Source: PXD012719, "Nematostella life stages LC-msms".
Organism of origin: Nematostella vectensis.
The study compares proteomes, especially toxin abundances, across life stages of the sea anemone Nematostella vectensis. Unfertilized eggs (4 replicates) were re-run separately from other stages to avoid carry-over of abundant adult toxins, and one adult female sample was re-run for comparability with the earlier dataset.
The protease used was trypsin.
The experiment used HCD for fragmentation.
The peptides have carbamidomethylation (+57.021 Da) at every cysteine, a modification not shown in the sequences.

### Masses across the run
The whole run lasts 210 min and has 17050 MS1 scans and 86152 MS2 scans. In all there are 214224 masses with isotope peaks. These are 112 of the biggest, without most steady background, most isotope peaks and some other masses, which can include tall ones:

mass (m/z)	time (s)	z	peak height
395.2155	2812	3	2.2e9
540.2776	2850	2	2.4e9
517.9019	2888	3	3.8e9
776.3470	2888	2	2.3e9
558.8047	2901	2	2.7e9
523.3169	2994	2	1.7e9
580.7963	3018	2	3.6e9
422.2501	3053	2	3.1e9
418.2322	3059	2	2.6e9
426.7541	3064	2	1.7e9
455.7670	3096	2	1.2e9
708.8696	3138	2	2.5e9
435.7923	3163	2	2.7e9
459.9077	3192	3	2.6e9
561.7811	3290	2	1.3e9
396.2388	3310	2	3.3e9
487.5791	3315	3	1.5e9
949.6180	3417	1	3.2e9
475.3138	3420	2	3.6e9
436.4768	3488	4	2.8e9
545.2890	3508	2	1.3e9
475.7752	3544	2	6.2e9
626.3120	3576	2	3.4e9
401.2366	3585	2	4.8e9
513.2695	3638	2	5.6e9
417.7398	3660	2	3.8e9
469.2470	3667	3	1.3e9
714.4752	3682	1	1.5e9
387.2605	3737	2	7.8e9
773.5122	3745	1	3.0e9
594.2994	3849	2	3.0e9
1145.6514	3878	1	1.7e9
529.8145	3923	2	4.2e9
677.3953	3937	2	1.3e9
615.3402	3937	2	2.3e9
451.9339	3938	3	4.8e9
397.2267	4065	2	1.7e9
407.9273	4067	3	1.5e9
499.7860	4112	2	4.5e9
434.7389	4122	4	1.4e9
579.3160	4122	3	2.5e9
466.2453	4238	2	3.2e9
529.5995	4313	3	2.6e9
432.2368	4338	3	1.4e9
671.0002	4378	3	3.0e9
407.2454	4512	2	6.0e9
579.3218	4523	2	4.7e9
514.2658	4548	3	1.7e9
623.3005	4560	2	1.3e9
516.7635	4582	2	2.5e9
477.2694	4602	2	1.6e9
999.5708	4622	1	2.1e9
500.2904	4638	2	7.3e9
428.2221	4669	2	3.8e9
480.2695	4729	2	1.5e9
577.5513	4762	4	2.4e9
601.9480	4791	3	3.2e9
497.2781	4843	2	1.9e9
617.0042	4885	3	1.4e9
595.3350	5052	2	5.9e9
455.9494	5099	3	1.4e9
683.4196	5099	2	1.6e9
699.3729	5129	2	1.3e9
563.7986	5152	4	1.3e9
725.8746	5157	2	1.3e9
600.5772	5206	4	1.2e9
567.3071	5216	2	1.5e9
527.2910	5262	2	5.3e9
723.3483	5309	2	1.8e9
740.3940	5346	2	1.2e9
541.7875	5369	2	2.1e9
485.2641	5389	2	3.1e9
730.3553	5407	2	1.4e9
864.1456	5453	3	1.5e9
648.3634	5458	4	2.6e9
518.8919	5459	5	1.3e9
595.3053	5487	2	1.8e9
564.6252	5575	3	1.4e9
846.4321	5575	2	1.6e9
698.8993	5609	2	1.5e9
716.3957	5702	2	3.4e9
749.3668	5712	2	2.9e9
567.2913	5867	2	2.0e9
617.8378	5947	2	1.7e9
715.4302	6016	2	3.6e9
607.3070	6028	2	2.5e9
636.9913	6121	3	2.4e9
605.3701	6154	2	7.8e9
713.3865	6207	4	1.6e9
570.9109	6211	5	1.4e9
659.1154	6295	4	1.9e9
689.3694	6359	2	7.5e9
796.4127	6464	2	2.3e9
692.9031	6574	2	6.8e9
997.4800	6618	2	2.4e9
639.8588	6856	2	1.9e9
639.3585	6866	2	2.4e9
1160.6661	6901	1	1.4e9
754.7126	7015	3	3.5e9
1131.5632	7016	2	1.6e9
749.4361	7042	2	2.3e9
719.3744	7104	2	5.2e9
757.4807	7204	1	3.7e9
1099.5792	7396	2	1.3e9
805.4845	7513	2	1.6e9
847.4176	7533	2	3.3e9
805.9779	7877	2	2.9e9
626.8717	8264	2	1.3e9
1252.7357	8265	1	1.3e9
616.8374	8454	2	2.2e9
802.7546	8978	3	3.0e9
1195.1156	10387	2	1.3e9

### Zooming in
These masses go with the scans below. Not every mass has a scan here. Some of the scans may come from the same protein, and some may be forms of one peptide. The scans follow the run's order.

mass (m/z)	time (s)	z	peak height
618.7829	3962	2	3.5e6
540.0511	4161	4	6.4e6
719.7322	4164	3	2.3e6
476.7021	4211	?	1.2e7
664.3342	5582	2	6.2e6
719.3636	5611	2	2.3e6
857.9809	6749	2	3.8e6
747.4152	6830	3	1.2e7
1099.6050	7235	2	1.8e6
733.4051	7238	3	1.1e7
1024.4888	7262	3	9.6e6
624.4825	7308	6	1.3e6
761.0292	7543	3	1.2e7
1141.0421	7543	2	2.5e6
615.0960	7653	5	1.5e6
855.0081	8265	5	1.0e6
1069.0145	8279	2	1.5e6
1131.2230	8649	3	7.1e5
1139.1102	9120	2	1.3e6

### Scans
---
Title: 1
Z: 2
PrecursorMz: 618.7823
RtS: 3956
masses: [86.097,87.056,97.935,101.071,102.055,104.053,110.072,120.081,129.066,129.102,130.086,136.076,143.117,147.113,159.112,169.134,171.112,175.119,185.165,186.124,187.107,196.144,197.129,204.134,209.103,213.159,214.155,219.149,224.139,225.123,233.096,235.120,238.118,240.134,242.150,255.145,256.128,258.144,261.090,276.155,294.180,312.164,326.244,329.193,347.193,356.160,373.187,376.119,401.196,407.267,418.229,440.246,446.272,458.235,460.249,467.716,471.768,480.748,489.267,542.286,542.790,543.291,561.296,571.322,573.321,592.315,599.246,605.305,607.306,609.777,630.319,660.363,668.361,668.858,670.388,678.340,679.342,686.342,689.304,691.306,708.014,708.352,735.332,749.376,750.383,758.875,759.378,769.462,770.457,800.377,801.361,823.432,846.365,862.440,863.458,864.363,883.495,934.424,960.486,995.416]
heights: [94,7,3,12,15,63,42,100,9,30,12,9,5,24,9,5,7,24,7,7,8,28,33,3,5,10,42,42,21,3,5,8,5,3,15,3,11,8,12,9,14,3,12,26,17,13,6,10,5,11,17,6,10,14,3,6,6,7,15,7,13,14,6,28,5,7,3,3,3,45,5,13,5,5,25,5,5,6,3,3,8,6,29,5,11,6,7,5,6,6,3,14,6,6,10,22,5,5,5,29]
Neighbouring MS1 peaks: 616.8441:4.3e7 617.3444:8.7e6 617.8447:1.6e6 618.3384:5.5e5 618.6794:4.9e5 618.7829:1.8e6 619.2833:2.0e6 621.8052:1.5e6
Assigned peaks:
immonium L/I 86.097
immonium M 104.053
p-H2O^2+ 609.777
a2 214.155
y1-H2O 129.102
y9 995.416
y7 735.332
y1 147.113
b2-H2O 224.139
y3 347.193
y4 418.229
b2 242.150
y5 489.267
immonium E 102.055
b3-NH3 356.160
y1-NH3 130.086
a1 101.071
int(MED) 376.119
y2 276.155
y2-H2O 258.144
b3 373.187
y8-H2O 846.365
b2-NH3 225.123
b5-H2O 599.246
Possible sequences:
1. QLMEDMAAAEK 99%
Protein: Peptidase M16 C-terminal domain-containing protein (NEMVEDRAFT_v1g246739, A7SQB7)

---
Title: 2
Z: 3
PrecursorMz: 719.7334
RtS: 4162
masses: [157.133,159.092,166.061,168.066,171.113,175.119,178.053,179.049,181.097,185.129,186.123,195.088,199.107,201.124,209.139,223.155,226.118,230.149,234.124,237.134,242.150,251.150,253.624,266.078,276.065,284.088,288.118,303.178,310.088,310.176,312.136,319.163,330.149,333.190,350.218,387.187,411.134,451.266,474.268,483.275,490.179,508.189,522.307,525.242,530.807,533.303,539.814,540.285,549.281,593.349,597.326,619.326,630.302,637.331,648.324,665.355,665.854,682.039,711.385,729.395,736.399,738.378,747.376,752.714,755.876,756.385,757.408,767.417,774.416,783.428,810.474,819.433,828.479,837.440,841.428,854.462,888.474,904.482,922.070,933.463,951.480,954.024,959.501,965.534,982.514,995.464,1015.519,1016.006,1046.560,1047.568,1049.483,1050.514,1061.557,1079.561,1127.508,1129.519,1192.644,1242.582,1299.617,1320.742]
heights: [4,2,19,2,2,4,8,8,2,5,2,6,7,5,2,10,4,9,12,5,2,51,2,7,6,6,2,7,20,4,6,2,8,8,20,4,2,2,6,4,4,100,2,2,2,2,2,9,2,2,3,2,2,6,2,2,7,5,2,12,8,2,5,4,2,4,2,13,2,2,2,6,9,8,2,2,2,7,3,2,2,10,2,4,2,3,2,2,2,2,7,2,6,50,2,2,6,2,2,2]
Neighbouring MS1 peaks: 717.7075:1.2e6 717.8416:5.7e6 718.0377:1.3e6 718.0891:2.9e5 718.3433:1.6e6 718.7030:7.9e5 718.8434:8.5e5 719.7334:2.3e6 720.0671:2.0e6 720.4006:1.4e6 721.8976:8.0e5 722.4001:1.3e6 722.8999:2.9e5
Assigned peaks:
b2 251.150
y9 1079.561
b3 350.218
y6 767.417
y17^2+ 954.024
a2 223.155
y9^2+ 540.285
b8 837.440
b7 736.399
y2 333.190
y16^2+ 904.482
b9-H2O^2+ 474.268
b6 637.331
b8-H2O 819.433
y9-H2O 1061.557
y10 1192.644
y18^3+ 682.039
b9 965.534
b9^2+ 483.275
int(VTAD) 387.187
b5 522.307
b6-H2O 619.326
int(TAD) 288.118
y4 533.303
y8 982.514
immonium W 159.092
y11 1320.742
b4 451.266
b10^2+ 539.814
y12^2+ 711.385
b6^2+ 319.163
b16-H2O^2+ 854.462
b10-H2O^2+ 530.807
Possible sequences:
1. IHVTADVTKIPTNPHTVWK 99%
Protein: Peptidase M16 C-terminal domain-containing protein (NEMVEDRAFT_v1g246739, A7SQB7)

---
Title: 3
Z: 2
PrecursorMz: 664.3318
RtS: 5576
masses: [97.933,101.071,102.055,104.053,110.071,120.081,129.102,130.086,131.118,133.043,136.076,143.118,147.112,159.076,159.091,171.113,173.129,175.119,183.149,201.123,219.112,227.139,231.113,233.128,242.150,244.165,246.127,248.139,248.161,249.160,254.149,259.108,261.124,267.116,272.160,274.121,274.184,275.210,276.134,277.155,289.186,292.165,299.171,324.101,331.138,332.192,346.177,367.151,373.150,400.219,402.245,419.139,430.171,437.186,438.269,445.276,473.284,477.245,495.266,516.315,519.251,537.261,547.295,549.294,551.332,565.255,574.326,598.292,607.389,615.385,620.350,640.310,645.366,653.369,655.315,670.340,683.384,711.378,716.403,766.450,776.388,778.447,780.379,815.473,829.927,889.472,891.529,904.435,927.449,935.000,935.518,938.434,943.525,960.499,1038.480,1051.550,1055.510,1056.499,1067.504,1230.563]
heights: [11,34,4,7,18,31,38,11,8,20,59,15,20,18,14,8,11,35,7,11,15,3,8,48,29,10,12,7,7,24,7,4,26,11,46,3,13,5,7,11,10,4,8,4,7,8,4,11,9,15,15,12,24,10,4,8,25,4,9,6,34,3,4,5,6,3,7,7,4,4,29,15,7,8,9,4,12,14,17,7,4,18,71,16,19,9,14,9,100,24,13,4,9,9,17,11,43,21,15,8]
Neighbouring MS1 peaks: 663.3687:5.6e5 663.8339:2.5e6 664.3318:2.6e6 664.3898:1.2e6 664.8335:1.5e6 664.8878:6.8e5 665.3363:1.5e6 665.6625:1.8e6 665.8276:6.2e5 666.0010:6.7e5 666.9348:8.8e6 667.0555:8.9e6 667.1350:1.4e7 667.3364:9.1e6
Assigned peaks:
y7 927.449
y6 780.379
b3 272.160
y8 1055.510
y1 175.119
immonium Q 101.071
immonium F 120.081
y5 620.350
y4 473.284
immonium C(cam) 133.043
b2 159.076
y8-NH3 1038.480
y3 402.245
b4 400.219
y2 274.184
a3 244.165
p-NH3^2+ 655.315
int(GIQ) 299.171
b3-H2O 254.149
Possible sequences:
1. TGIQFCFAQVR selected as M+1 90%
Protein: Peptidase M16 C-terminal domain-containing protein (NEMVEDRAFT_v1g246739, A7SQB7)

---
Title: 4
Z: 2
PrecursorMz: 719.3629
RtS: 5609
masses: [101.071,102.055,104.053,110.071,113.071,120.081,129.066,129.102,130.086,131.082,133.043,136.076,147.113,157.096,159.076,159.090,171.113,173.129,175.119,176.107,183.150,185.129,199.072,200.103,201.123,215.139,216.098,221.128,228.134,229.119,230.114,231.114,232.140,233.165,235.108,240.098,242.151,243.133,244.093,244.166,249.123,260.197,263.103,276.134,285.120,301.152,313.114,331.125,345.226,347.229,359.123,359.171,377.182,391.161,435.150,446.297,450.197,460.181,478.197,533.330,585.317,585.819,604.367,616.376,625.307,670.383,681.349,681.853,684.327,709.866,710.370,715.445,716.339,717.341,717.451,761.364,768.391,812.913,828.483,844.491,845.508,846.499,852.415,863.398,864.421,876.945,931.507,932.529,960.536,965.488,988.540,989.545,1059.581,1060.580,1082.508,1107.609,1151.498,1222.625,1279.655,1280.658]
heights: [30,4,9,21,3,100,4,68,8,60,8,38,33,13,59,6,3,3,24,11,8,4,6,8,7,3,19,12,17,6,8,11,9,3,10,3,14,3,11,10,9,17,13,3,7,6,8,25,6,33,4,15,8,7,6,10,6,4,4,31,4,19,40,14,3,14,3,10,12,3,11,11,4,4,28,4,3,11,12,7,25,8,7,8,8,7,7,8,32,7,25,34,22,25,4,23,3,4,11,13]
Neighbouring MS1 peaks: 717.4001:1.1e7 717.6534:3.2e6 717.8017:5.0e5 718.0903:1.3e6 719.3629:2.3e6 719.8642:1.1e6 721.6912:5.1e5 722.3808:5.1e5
Assigned peaks:
immonium F 120.081
y1-H2O 129.102
a2 131.082
b2 159.076
y6 604.367
y1 147.113
y3 347.229
y9 960.536
y5 533.330
immonium Q 101.071
y7 717.451
b4 331.125
y8 845.508
y10 1107.609
b3 216.098
y2 260.197
int(QL) 242.151
y12 iso1 1280.658
int(DF) 263.103
y8-NH3 828.483
y12 1279.655
int(DQ) 244.093
y4 446.297
int(DF-CO) 235.108
y1-NH3 130.086
b4-H2O 313.114
int(SL) 201.123
int(FDQ) 391.161
int(GDFD) 435.150
a5 450.197
y11 1222.625
b5-H2O 460.181
int(AG) 129.066
int(LA) 185.129
b5 478.197
int(SL-CO) 173.129
Possible sequences:
1. SAGDFDQLASVSLK 99%
Protein: Peptidase M16 C-terminal domain-containing protein (NEMVEDRAFT_v1g246739, A7SQB7)

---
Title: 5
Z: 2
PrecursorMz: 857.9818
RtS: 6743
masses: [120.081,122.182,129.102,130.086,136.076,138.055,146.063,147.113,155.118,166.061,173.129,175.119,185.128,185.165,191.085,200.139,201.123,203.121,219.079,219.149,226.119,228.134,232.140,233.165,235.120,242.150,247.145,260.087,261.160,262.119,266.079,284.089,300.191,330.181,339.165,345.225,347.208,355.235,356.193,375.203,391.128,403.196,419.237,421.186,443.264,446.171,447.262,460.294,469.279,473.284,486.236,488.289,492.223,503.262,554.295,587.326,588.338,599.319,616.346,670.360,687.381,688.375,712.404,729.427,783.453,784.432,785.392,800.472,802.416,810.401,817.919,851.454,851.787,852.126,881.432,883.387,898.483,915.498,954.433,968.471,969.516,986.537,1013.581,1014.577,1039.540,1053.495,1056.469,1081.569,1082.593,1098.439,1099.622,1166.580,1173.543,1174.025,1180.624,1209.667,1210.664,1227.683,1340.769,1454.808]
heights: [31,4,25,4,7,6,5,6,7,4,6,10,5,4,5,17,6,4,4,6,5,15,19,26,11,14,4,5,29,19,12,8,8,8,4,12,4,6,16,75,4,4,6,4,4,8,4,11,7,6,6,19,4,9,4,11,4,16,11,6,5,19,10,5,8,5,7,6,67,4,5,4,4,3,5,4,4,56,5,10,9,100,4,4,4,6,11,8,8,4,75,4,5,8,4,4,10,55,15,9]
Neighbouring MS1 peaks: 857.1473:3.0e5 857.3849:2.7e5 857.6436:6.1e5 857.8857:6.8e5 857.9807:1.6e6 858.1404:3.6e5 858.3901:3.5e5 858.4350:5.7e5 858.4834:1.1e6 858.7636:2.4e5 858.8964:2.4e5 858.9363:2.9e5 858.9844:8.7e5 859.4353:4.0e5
Assigned peaks:
y9 986.537
b3 375.203
y10 1099.622
y7 802.416
y8 915.498
y11 1227.683
immonium F 120.081
b2 261.160
a2 233.165
y2 232.140
y6 688.375
int(FN) 262.119
b4 488.289
int(NL-CO) 200.139
int(NLQ) 356.193
b5-NH3 599.319
int(NL) 228.134
y12 1340.769
int(LQ) 242.150
y3 345.225
b5 616.346
a4 460.294
y5 587.326
y1 175.119
y11-NH3 1210.664
b6-NH3 712.404
y13 1454.808
int(FNLQ) 503.262
y9-NH3 969.516
y10-NH3 1082.593
int(NLQL) 469.279
y7-NH3 785.392
y4 473.284
y6-H2O 670.360
b7 800.472
int(LQL) 355.235
b6 729.427
int(LA) 185.128
y8-NH3 898.483
y11-H2O 1209.667
a3 347.208
Possible sequences:
1. IFNLQLAINTNQLGR 99%
Protein: Protein DD3-3 (NEMVEDRAFT_v1g190366, A7SJ97)

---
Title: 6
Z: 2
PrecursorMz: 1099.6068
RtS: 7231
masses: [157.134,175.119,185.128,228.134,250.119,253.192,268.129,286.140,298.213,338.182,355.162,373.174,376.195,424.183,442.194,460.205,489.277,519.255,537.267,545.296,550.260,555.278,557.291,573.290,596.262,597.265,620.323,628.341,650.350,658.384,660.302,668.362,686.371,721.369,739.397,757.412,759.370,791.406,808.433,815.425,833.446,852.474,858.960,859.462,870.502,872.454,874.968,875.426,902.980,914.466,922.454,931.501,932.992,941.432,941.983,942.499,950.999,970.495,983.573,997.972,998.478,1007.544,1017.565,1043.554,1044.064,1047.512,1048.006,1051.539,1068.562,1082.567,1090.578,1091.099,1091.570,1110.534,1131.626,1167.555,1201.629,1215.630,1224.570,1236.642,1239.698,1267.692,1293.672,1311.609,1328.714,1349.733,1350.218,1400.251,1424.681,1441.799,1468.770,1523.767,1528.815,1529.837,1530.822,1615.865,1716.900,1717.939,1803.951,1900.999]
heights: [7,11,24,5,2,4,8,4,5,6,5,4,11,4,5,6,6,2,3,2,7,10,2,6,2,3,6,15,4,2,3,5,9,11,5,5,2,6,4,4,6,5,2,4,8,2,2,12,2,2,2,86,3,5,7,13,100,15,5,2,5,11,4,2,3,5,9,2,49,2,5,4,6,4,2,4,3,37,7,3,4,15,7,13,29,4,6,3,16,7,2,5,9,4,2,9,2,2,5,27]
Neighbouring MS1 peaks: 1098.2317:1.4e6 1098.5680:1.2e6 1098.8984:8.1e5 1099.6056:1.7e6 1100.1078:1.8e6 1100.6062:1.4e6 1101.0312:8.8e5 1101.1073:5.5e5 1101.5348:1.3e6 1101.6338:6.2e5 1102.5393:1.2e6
Assigned peaks:
y17^2+ 950.999
y8 931.501
y9 1068.562
y10 1215.630
y11 1328.714
y17 1900.999
b2 185.128
b12 1267.692
y17-NH3^2+ 942.499
y6 721.369
y1 175.119
y3 376.195
y18^2+ 1007.544
y14 1615.865
y13 1528.815
int(PST-H2O) 268.129
b9 870.502
y12 1441.799
a2 157.134
y5 620.323
y4 489.277
int(PSTSS) 460.205
int(PSTSSI) 573.290
b3 298.213
y16 1803.951
b8-H2O 739.397
b9-H2O 852.474
b8 757.412
b10 983.573
int(PST) 286.140
int(PSTS) 373.174
p-NH3^2+ 1091.099
y14^2+ 808.433
y9-NH3 1051.539
y15 1716.900
y8-NH3 914.466
y15^2+ 858.960
Possible sequences:
1. IAIPSTSSILFHPLTMISNR 99%
Protein: Peptidase M16 C-terminal domain-containing protein (NEMVEDRAFT_v1g246739, A7SQB7)

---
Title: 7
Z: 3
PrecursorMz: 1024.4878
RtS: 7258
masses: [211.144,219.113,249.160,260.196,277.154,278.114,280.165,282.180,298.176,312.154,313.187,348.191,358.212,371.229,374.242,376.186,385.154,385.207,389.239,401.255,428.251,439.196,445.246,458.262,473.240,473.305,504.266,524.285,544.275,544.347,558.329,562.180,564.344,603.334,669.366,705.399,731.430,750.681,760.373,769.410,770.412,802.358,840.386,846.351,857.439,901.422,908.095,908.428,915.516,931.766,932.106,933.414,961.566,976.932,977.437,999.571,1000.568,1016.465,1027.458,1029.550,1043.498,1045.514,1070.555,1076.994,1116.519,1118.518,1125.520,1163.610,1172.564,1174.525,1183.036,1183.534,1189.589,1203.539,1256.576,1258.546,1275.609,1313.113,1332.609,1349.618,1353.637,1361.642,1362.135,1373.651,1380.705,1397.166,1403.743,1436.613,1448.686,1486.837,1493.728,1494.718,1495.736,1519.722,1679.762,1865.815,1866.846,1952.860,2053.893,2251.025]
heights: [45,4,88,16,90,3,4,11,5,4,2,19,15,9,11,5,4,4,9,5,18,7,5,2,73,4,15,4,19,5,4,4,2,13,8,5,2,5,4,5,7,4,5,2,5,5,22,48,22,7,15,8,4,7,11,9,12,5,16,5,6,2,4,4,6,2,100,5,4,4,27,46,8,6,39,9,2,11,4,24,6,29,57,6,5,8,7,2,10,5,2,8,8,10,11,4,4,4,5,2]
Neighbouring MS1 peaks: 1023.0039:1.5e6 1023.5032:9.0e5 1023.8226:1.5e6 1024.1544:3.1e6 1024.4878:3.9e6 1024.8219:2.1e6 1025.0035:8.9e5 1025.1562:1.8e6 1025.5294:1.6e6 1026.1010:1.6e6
Assigned peaks:
y19^2+ 1125.520
b2 277.154
a2 249.160
int(PLFD) 473.240
y23^2+ iso1 1362.135
y23^3+ iso1 908.428
y20^2+ iso1 1183.534
int(PL) 211.144
y21^2+ 1256.576
y23^2+ 1361.642
y20^2+ 1183.036
y11 1349.618
y8 915.516
y23^3+ 908.095
b3 348.191
y17^2+ 1027.458
y2 260.196
int(PLF) 358.212
y24^3+ iso1 932.106
y4 504.266
y5 603.334
y14 1679.762
y22^2+ 1313.113
int(LAP) 282.180
y16^2+ iso1 977.437
y13 1519.722
y12 1448.686
y3 389.239
y3-H2O 371.229
y24^2+ 1397.166
y10 1189.589
y15^2+ 933.414
y16^2+ 976.932
y24^3+ 931.766
y19-H2O^2+ 1116.519
y9 1029.550
int(PVT) 298.176
y17 2053.893
b4 445.246
y14^2+ 840.386
b6 705.399
int(LFD) 376.186
b5 558.329
y15 1865.815
y13^2+ 760.373
y16 1952.860
int(DPV) 312.154
int(PVT-H2O) 280.165
y11-NH3 1332.609
y10-NH3 1172.564
y18^2+ 1076.994
int(PVTS) 385.207
y20-NH3^2+ 1174.525
y6 731.430
int(PSK) 313.187
y8^2+ 458.262
Possible sequences:
1. YLAPLFDPVTSWCAVCCNPSKVDEIK selected as M+2 99%
Protein: Peptidase M16 C-terminal domain-containing protein (NEMVEDRAFT_v1g246739, A7SQB7)

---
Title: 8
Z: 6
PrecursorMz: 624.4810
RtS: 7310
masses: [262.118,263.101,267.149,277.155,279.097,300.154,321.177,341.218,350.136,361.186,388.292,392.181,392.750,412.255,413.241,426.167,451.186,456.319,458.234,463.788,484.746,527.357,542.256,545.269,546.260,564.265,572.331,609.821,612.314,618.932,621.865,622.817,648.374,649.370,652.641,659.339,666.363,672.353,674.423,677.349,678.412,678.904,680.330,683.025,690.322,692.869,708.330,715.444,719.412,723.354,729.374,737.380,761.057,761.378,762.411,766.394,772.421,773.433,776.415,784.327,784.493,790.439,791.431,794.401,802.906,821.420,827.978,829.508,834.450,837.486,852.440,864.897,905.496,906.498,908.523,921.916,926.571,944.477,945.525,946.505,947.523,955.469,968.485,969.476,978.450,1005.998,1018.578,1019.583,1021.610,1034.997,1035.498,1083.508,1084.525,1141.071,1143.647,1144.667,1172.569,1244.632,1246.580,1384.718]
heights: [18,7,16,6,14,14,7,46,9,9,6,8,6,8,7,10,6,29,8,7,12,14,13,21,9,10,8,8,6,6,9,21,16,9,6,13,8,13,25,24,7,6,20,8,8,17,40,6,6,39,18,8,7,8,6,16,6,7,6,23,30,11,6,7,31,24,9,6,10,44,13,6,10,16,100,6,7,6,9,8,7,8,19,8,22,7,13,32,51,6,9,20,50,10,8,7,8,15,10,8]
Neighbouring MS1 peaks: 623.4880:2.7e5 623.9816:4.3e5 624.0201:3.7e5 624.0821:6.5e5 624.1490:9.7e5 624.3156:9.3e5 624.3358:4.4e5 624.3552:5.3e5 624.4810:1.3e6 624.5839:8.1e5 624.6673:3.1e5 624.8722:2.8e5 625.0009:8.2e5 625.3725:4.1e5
Assigned peaks:
b19^2+ 1084.525
y6 708.330
b19^3+ 723.354
y7 821.420
y5 545.269
y11^2+ 680.330
y9 1083.508
y8 968.485
b12^2+ 692.869
int(ADL) 300.154
y9^2+ 542.256
y8^2+ 484.746
y10 1246.580
int(YDF) 426.167
b20^2+ 1141.071
y6-H2O 690.322
b12 1384.718
int(IYD) 392.181
y4 458.234
y3 321.177
b20^3+ 761.057
y16-NH3^2+ 944.477
b16^3+ 612.314
Possible sequences:
1. VILDTKDKIENDPHDTFADLVIYDFLYSHSSK selected as M+3 90%
Protein: Peptidase M16 C-terminal domain-containing protein (NEMVEDRAFT_v1g246739, A7SQB7)

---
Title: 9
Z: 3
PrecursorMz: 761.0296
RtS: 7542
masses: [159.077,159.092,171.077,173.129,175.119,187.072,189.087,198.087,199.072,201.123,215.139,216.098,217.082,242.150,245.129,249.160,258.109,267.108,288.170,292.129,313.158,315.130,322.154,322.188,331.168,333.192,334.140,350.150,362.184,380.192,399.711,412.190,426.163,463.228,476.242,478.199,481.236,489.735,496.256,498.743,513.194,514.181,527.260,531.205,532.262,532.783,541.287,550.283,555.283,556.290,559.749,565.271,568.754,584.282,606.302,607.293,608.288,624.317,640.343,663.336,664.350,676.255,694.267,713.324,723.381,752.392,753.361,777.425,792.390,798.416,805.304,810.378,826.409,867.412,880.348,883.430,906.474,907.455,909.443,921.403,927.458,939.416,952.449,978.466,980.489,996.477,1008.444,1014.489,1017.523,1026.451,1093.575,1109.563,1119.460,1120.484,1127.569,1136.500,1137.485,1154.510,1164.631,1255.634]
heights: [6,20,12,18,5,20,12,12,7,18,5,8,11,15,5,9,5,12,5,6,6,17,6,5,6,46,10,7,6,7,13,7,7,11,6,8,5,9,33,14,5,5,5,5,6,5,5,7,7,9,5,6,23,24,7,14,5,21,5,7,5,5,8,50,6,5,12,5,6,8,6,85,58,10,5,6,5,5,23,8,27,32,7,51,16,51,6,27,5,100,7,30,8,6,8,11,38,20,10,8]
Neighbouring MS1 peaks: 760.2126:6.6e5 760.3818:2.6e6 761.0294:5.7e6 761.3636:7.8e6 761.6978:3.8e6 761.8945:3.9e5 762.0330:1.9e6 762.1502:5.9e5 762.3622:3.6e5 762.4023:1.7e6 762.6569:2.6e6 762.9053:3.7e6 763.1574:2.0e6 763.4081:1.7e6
Assigned peaks:
y8 1026.451
y6 810.378
b7 826.409
b9-H2O 996.477
b6 713.324
y2 333.192
y9-NH3 1137.485
y3 496.256
y7 939.416
b10-H2O 1109.563
b8 927.458
b9 1014.489
b5 584.282
b8-H2O 909.443
y9-H2O^2+ 568.754
y4 624.317
immonium W 159.092
y9 1154.510
b2 187.072
int(SL) 201.123
int(SL-CO) 173.129
int(GEQ) 315.130
int(LQ) 242.150
y4-NH3 607.293
b9-H2O^2+ 498.743
int(TS-H2O) 171.077
int(QS-H2O) 198.087
int(HE) 267.108
y5 753.361
int(TS) 189.087
int(SE) 217.082
y9-H2O 1136.500
b3 334.140
a5 556.290
int(QS) 216.098
b11 1255.634
a7 798.416
b10 1127.569
y7-H2O 921.403
int(IHE) 380.192
int(SE-H2O) 199.072
int(YW) 350.150
b10-H2O^2+ 555.283
y4-H2O 606.302
a2 159.077
int(QY) 292.129
y8-H2O 1008.444
int(IHE-H2O) 362.184
int(YW-CO) 322.154
int(EQ) 258.109
int(LT) 215.139
int(FIHE) 527.260
Possible sequences:
1. ADFIHELTSLQSEGEQYWK 99%
Protein: Peptidase M16 C-terminal domain-containing protein (NEMVEDRAFT_v1g246739, A7SQB7)

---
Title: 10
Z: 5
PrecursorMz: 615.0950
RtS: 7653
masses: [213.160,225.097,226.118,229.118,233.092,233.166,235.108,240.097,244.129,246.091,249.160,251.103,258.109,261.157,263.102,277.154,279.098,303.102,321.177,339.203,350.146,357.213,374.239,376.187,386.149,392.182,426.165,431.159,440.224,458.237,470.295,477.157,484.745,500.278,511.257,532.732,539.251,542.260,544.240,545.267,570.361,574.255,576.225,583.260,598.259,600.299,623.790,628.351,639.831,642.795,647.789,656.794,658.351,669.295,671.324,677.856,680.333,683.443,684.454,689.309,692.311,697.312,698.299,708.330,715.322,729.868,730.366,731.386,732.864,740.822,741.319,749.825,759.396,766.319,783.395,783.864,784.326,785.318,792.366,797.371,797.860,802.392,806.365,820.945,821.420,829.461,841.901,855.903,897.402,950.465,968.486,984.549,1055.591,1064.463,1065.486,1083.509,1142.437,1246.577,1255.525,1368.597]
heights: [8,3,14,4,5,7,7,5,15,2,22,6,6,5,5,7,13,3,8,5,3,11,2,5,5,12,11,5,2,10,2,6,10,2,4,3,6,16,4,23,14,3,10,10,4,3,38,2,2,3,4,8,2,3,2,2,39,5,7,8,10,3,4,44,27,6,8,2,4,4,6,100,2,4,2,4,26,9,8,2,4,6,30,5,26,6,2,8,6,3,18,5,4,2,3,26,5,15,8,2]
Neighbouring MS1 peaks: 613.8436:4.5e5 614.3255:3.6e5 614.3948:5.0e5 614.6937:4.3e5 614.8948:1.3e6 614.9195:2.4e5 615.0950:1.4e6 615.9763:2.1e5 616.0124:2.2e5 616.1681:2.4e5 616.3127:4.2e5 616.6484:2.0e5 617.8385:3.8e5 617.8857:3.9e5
Assigned peaks:
b13^2+ 749.825
y6 708.330
y11^2+ 680.333
y10^2+ 623.790
b14^2+ 806.365
b6 715.322
y9 1083.509
y7 821.420
y5 545.267
int(IY-CO) 249.160
y8 968.486
y9^2+ 542.260
b2 244.129
y10 1246.577
b2-H2O 226.118
int(YD) 279.098
int(IYD) 392.182
int(YDF) 426.165
b3 357.213
b12^2+ 692.311
y8^2+ 484.745
y4 458.237
b10^2+ 583.260
b15^2+ 855.903
b11^2+ 656.794
y3 321.177
int(LV) 213.160
y12^2+ iso1 730.366
int(DF-CO) 235.108
int(FL-CO) 233.166
int(IY) 277.154
y12^2+ 729.868
int(IYDF) 539.251
b13-NH3^2+ 741.319
int(YS) 251.103
int(DF) 263.102
int(FL) 261.157
int(DFL) 376.187
int(YS-H2O) 233.092
b3-H2O 339.203
b6-NH3 698.299
b13-H2O^2+ 740.822
b11-H2O^2+ 647.789
b14-NH3^2+ 797.860
int(FLYS) 511.257
int(PHDTF) 598.259
int(DL) 229.118
b5 600.299
int(DPH) 350.146
b9^2+ 532.732
b10-H2O^2+ 574.255
int(PHDTFA) 669.295
y8-H2O 950.465
int(SH) 225.097
b6-H2O 697.312
y11-H2O^2+ 671.324
b9 1064.463
y4-H2O 440.224
Possible sequences:
1. DKIENDPHDTFADLVIYDFLYSHSSK selected as M+2 99%
Protein: Peptidase M16 C-terminal domain-containing protein (NEMVEDRAFT_v1g246739, A7SQB7)

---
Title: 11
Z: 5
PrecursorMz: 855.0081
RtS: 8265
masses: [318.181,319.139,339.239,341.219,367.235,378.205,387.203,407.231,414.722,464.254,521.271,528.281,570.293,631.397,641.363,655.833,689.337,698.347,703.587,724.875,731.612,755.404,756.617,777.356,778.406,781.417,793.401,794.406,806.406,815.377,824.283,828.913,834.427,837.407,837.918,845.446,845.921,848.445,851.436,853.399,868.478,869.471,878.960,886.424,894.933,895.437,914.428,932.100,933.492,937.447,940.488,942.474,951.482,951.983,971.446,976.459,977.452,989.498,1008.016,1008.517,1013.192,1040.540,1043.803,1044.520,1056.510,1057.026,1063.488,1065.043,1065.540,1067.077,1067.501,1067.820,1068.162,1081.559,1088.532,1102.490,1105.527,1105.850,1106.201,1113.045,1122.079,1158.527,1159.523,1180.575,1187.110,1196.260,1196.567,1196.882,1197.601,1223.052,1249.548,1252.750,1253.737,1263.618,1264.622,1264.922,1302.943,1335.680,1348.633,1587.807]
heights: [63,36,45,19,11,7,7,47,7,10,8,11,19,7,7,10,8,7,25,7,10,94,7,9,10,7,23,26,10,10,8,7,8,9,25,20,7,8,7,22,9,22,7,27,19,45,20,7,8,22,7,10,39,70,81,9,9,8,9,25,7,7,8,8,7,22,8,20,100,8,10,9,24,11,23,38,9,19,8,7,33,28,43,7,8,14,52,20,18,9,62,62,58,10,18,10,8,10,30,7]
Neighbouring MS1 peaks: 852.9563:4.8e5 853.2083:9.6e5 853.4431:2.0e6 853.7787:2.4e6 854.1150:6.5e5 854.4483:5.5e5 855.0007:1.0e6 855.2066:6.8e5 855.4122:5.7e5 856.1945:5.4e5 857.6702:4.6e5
Assigned peaks:
y8 971.446
int(GFL) 318.181
y10 1249.548
y3 407.231
a4 339.239
y9 1102.490
int(NGF) 319.139
y11 1348.633
y30^3+ 1158.527
y18^2+ 1088.532
b26^3+ 937.447
y7 914.428
y4 570.293
b4 367.235
b5-NH3 464.254
b24-H2O^2+ 1263.618
y28^3+ 1067.501
b22^3+ 777.356
y27^3+ 1043.803
b6-NH3 521.271
b9-H2O 940.488
y5 698.347
b8-NH3 781.417
Possible sequences:
1. GPLVNGFLCLATEAHDDDGLPHTLEHLVFMGSEQYPYK 90%
Protein: Peptidase M16 C-terminal domain-containing protein (NEMVEDRAFT_v1g246739, A7SQB7)

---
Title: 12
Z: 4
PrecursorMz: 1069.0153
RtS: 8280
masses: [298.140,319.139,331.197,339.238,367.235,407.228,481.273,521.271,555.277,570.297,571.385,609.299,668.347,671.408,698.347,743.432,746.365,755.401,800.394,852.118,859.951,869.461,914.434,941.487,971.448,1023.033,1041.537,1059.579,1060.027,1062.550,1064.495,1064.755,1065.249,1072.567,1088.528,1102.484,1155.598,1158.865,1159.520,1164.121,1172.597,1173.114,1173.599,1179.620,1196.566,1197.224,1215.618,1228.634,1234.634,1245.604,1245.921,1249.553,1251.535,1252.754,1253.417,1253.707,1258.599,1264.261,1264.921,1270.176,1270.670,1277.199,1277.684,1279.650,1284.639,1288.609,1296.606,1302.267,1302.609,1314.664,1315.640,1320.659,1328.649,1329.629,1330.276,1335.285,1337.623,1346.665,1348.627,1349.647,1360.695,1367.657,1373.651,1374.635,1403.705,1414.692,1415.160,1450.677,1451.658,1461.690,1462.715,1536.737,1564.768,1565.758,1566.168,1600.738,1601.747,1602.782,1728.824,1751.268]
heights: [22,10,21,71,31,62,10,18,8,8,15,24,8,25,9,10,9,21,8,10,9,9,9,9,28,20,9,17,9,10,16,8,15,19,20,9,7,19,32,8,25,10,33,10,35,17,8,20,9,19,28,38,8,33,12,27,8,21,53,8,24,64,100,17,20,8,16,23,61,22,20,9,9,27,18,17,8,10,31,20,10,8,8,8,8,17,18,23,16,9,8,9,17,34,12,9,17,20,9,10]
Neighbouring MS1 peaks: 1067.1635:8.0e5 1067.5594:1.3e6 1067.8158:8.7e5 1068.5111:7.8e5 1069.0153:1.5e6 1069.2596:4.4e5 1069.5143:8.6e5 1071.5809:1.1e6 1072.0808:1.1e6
Assigned peaks:
a4 339.238
y3 407.228
y34^3+ iso1 1302.609
y10 1249.553
y20^2+ 1173.599
y11 1348.627
b4 367.235
y8 971.448
y34^3+ 1302.267
y33^3+ 1264.261
y18^2+ 1088.528
b6-NH3 521.271
y35^3+ 1335.285
b5 481.273
int(NGF) 319.139
y9 1102.484
y7 914.434
y28^2+ 1600.738
y5 698.347
y12 1461.690
y22^2+ 1288.609
b7-NH3 668.347
y4 570.297
y23-NH3^2+ 1337.623
Possible sequences:
1. GPLVNGFLCLATEAHDDDGLPHTLEHLVFMGSEQYPYK selected as M+2 75%
2. GPLVN(+0.98)GFLCLATEAHDDDGLPHTLEHLVFMGSEQYPYK selected as M+1 10%
The extra dalton could be deamidation or an isotope peak.
Protein: Peptidase M16 C-terminal domain-containing protein (NEMVEDRAFT_v1g246739, A7SQB7)

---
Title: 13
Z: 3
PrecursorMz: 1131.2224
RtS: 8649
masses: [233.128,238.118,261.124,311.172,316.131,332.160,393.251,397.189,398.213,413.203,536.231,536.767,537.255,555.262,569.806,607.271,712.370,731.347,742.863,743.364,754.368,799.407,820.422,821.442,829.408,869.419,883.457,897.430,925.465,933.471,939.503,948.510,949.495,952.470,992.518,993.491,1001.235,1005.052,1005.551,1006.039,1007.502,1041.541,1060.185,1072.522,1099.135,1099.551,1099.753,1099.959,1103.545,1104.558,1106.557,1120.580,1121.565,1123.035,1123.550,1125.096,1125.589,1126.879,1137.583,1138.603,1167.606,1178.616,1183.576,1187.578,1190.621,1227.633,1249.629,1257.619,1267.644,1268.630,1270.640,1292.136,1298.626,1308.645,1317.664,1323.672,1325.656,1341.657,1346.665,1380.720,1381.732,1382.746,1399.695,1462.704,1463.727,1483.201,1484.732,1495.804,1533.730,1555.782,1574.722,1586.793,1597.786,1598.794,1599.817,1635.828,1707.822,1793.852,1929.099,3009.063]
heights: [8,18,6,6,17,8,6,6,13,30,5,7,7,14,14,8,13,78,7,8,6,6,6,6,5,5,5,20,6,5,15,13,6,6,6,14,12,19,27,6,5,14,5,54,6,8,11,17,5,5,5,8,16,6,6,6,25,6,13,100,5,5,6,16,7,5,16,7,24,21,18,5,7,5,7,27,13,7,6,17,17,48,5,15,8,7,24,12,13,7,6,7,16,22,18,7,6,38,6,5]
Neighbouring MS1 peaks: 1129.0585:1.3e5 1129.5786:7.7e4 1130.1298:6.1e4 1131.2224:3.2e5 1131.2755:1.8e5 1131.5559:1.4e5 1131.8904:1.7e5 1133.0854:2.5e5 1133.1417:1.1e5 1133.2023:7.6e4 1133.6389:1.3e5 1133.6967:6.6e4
Assigned peaks:
b7 731.347
b10 1072.522
y15 1793.852
int(PVTD) 413.203
b14 1484.732
b15 iso1 1598.794
b12 1268.630
y15^2+ 897.430
b15 1597.786
y10 1187.578
y12 1462.704
b4 398.213
y13 1533.730
y6 712.370
b14^2+ iso1 743.364
int(PYA) 332.160
b10^2+ 536.767
b14^2+ 742.863
y11-NH3 1298.626
b15^2+ 799.407
b9 925.465
y3 393.251
Possible sequences:
1. RPGSFADPPFPVTDIPYAFQFDNVSTMFVK selected as M+1 90%
Protein: Peptidase M16 C-terminal domain-containing protein (NEMVEDRAFT_v1g246739, A7SQB7)

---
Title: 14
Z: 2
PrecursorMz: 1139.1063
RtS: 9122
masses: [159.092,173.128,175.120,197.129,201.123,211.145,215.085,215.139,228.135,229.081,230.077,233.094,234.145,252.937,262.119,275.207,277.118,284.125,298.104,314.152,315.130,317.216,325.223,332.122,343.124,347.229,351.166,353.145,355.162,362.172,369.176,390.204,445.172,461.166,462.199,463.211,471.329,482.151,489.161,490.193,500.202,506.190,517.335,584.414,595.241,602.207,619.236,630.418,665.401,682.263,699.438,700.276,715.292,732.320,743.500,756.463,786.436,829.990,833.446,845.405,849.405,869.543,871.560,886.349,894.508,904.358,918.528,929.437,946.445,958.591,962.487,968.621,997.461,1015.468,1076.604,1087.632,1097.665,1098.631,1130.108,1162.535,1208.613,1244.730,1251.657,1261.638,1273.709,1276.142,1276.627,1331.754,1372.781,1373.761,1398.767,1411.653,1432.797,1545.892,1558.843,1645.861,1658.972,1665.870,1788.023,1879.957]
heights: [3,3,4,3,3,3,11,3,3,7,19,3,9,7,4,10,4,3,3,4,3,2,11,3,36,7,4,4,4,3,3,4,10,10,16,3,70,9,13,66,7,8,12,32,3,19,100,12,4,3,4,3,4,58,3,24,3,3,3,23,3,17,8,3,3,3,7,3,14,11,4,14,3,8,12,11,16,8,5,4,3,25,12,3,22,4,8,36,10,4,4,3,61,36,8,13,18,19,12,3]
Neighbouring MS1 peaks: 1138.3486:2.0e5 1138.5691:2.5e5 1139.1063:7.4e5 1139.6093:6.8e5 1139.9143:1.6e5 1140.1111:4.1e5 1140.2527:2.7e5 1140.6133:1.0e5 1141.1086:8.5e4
Assigned peaks:
b5 619.236
y4 471.329
b4 490.193
y13 1432.797
b6 732.320
y14 1545.892
b3 343.124
y12 1331.754
y5 584.414
y11 1244.730
y7 756.463
b7 845.405
int(DN) 230.077
b5-NH3 602.207
y15 1658.972
y8 869.543
y10 1097.665
a4 462.199
b8 946.445
y9 968.621
y16 1788.023
int(PVK) 325.223
y2 275.207
int(DNFE) 506.190
b9-H2O 1015.468
b2 229.081
p-H2O^2+ 1130.108
y6 699.438
int(FE) 277.118
b10-H2O 1162.535
int(FEL) 390.204
b6-NH3 715.292
int(NF) 262.119
a3 315.130
b8-NH3 929.437
y15^2+ 829.990
int(LT) 215.139
int(PV) 197.129
int(IP) 211.145
y16^2+ 894.508
Possible sequences:
1. (+42.01)-ADNFELLTSFEVLGDIPVKK 99%
Protein: Peptidase M16 C-terminal domain-containing protein (NEMVEDRAFT_v1g246739, A7SQB7)

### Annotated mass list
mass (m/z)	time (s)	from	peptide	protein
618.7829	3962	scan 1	QLMEDMAAAEK	Peptidase M16 C-terminal domain-containing protein (A7SQB7)
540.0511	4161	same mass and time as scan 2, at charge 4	IHVTADVTKIPTNPHTVWK	Peptidase M16 C-terminal domain-containing protein (A7SQB7)
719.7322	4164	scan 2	IHVTADVTKIPTNPHTVWK	Peptidase M16 C-terminal domain-containing protein (A7SQB7)
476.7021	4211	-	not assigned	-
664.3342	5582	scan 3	TGIQFCFAQVR selected as M+1	Peptidase M16 C-terminal domain-containing protein (A7SQB7)
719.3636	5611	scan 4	SAGDFDQLASVSLK	Peptidase M16 C-terminal domain-containing protein (A7SQB7)
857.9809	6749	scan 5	IFNLQLAINTNQLGR	Protein DD3-3 (A7SJ97)
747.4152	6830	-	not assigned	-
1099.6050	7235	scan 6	IAIPSTSSILFHPLTMISNR	Peptidase M16 C-terminal domain-containing protein (A7SQB7)
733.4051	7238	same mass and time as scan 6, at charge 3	IAIPSTSSILFHPLTMISNR	Peptidase M16 C-terminal domain-containing protein (A7SQB7)
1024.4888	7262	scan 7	YLAPLFDPVTSWCAVCCNPSKVDEIK selected as M+2	Peptidase M16 C-terminal domain-containing protein (A7SQB7)
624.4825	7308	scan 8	VILDTKDKIENDPHDTFADLVIYDFLYSHSSK selected as M+3	Peptidase M16 C-terminal domain-containing protein (A7SQB7)
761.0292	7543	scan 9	ADFIHELTSLQSEGEQYWK	Peptidase M16 C-terminal domain-containing protein (A7SQB7)
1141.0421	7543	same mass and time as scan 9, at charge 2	ADFIHELTSLQSEGEQYWK	Peptidase M16 C-terminal domain-containing protein (A7SQB7)
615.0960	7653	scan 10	DKIENDPHDTFADLVIYDFLYSHSSK selected as M+2	Peptidase M16 C-terminal domain-containing protein (A7SQB7)
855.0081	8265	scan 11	GPLVNGFLCLATEAHDDDGLPHTLEHLVFMGSEQYPYK	Peptidase M16 C-terminal domain-containing protein (A7SQB7)
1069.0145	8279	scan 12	GPLVNGFLCLATEAHDDDGLPHTLEHLVFMGSEQYPYK selected as M+2 (uncertain)	Peptidase M16 C-terminal domain-containing protein (A7SQB7)
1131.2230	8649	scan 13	RPGSFADPPFPVTDIPYAFQFDNVSTMFVK selected as M+1	Peptidase M16 C-terminal domain-containing protein (A7SQB7)
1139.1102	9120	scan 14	(+42.01)-ADNFELLTSFEVLGDIPVKK	Peptidase M16 C-terminal domain-containing protein (A7SQB7)

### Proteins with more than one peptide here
- Scans 1, 2, 3, 4, 6, 7, 8, 9, 10, 11, 12, 13 and 14: 12 peptides of Peptidase M16 C-terminal domain-containing protein (NEMVEDRAFT_v1g246739, A7SQB7). These scans cover residues 2-21, 27-75, 417-448, 454-472, 494-504, 545-594, 659-672, 781-799 and 996-1021 of its 1084 residues.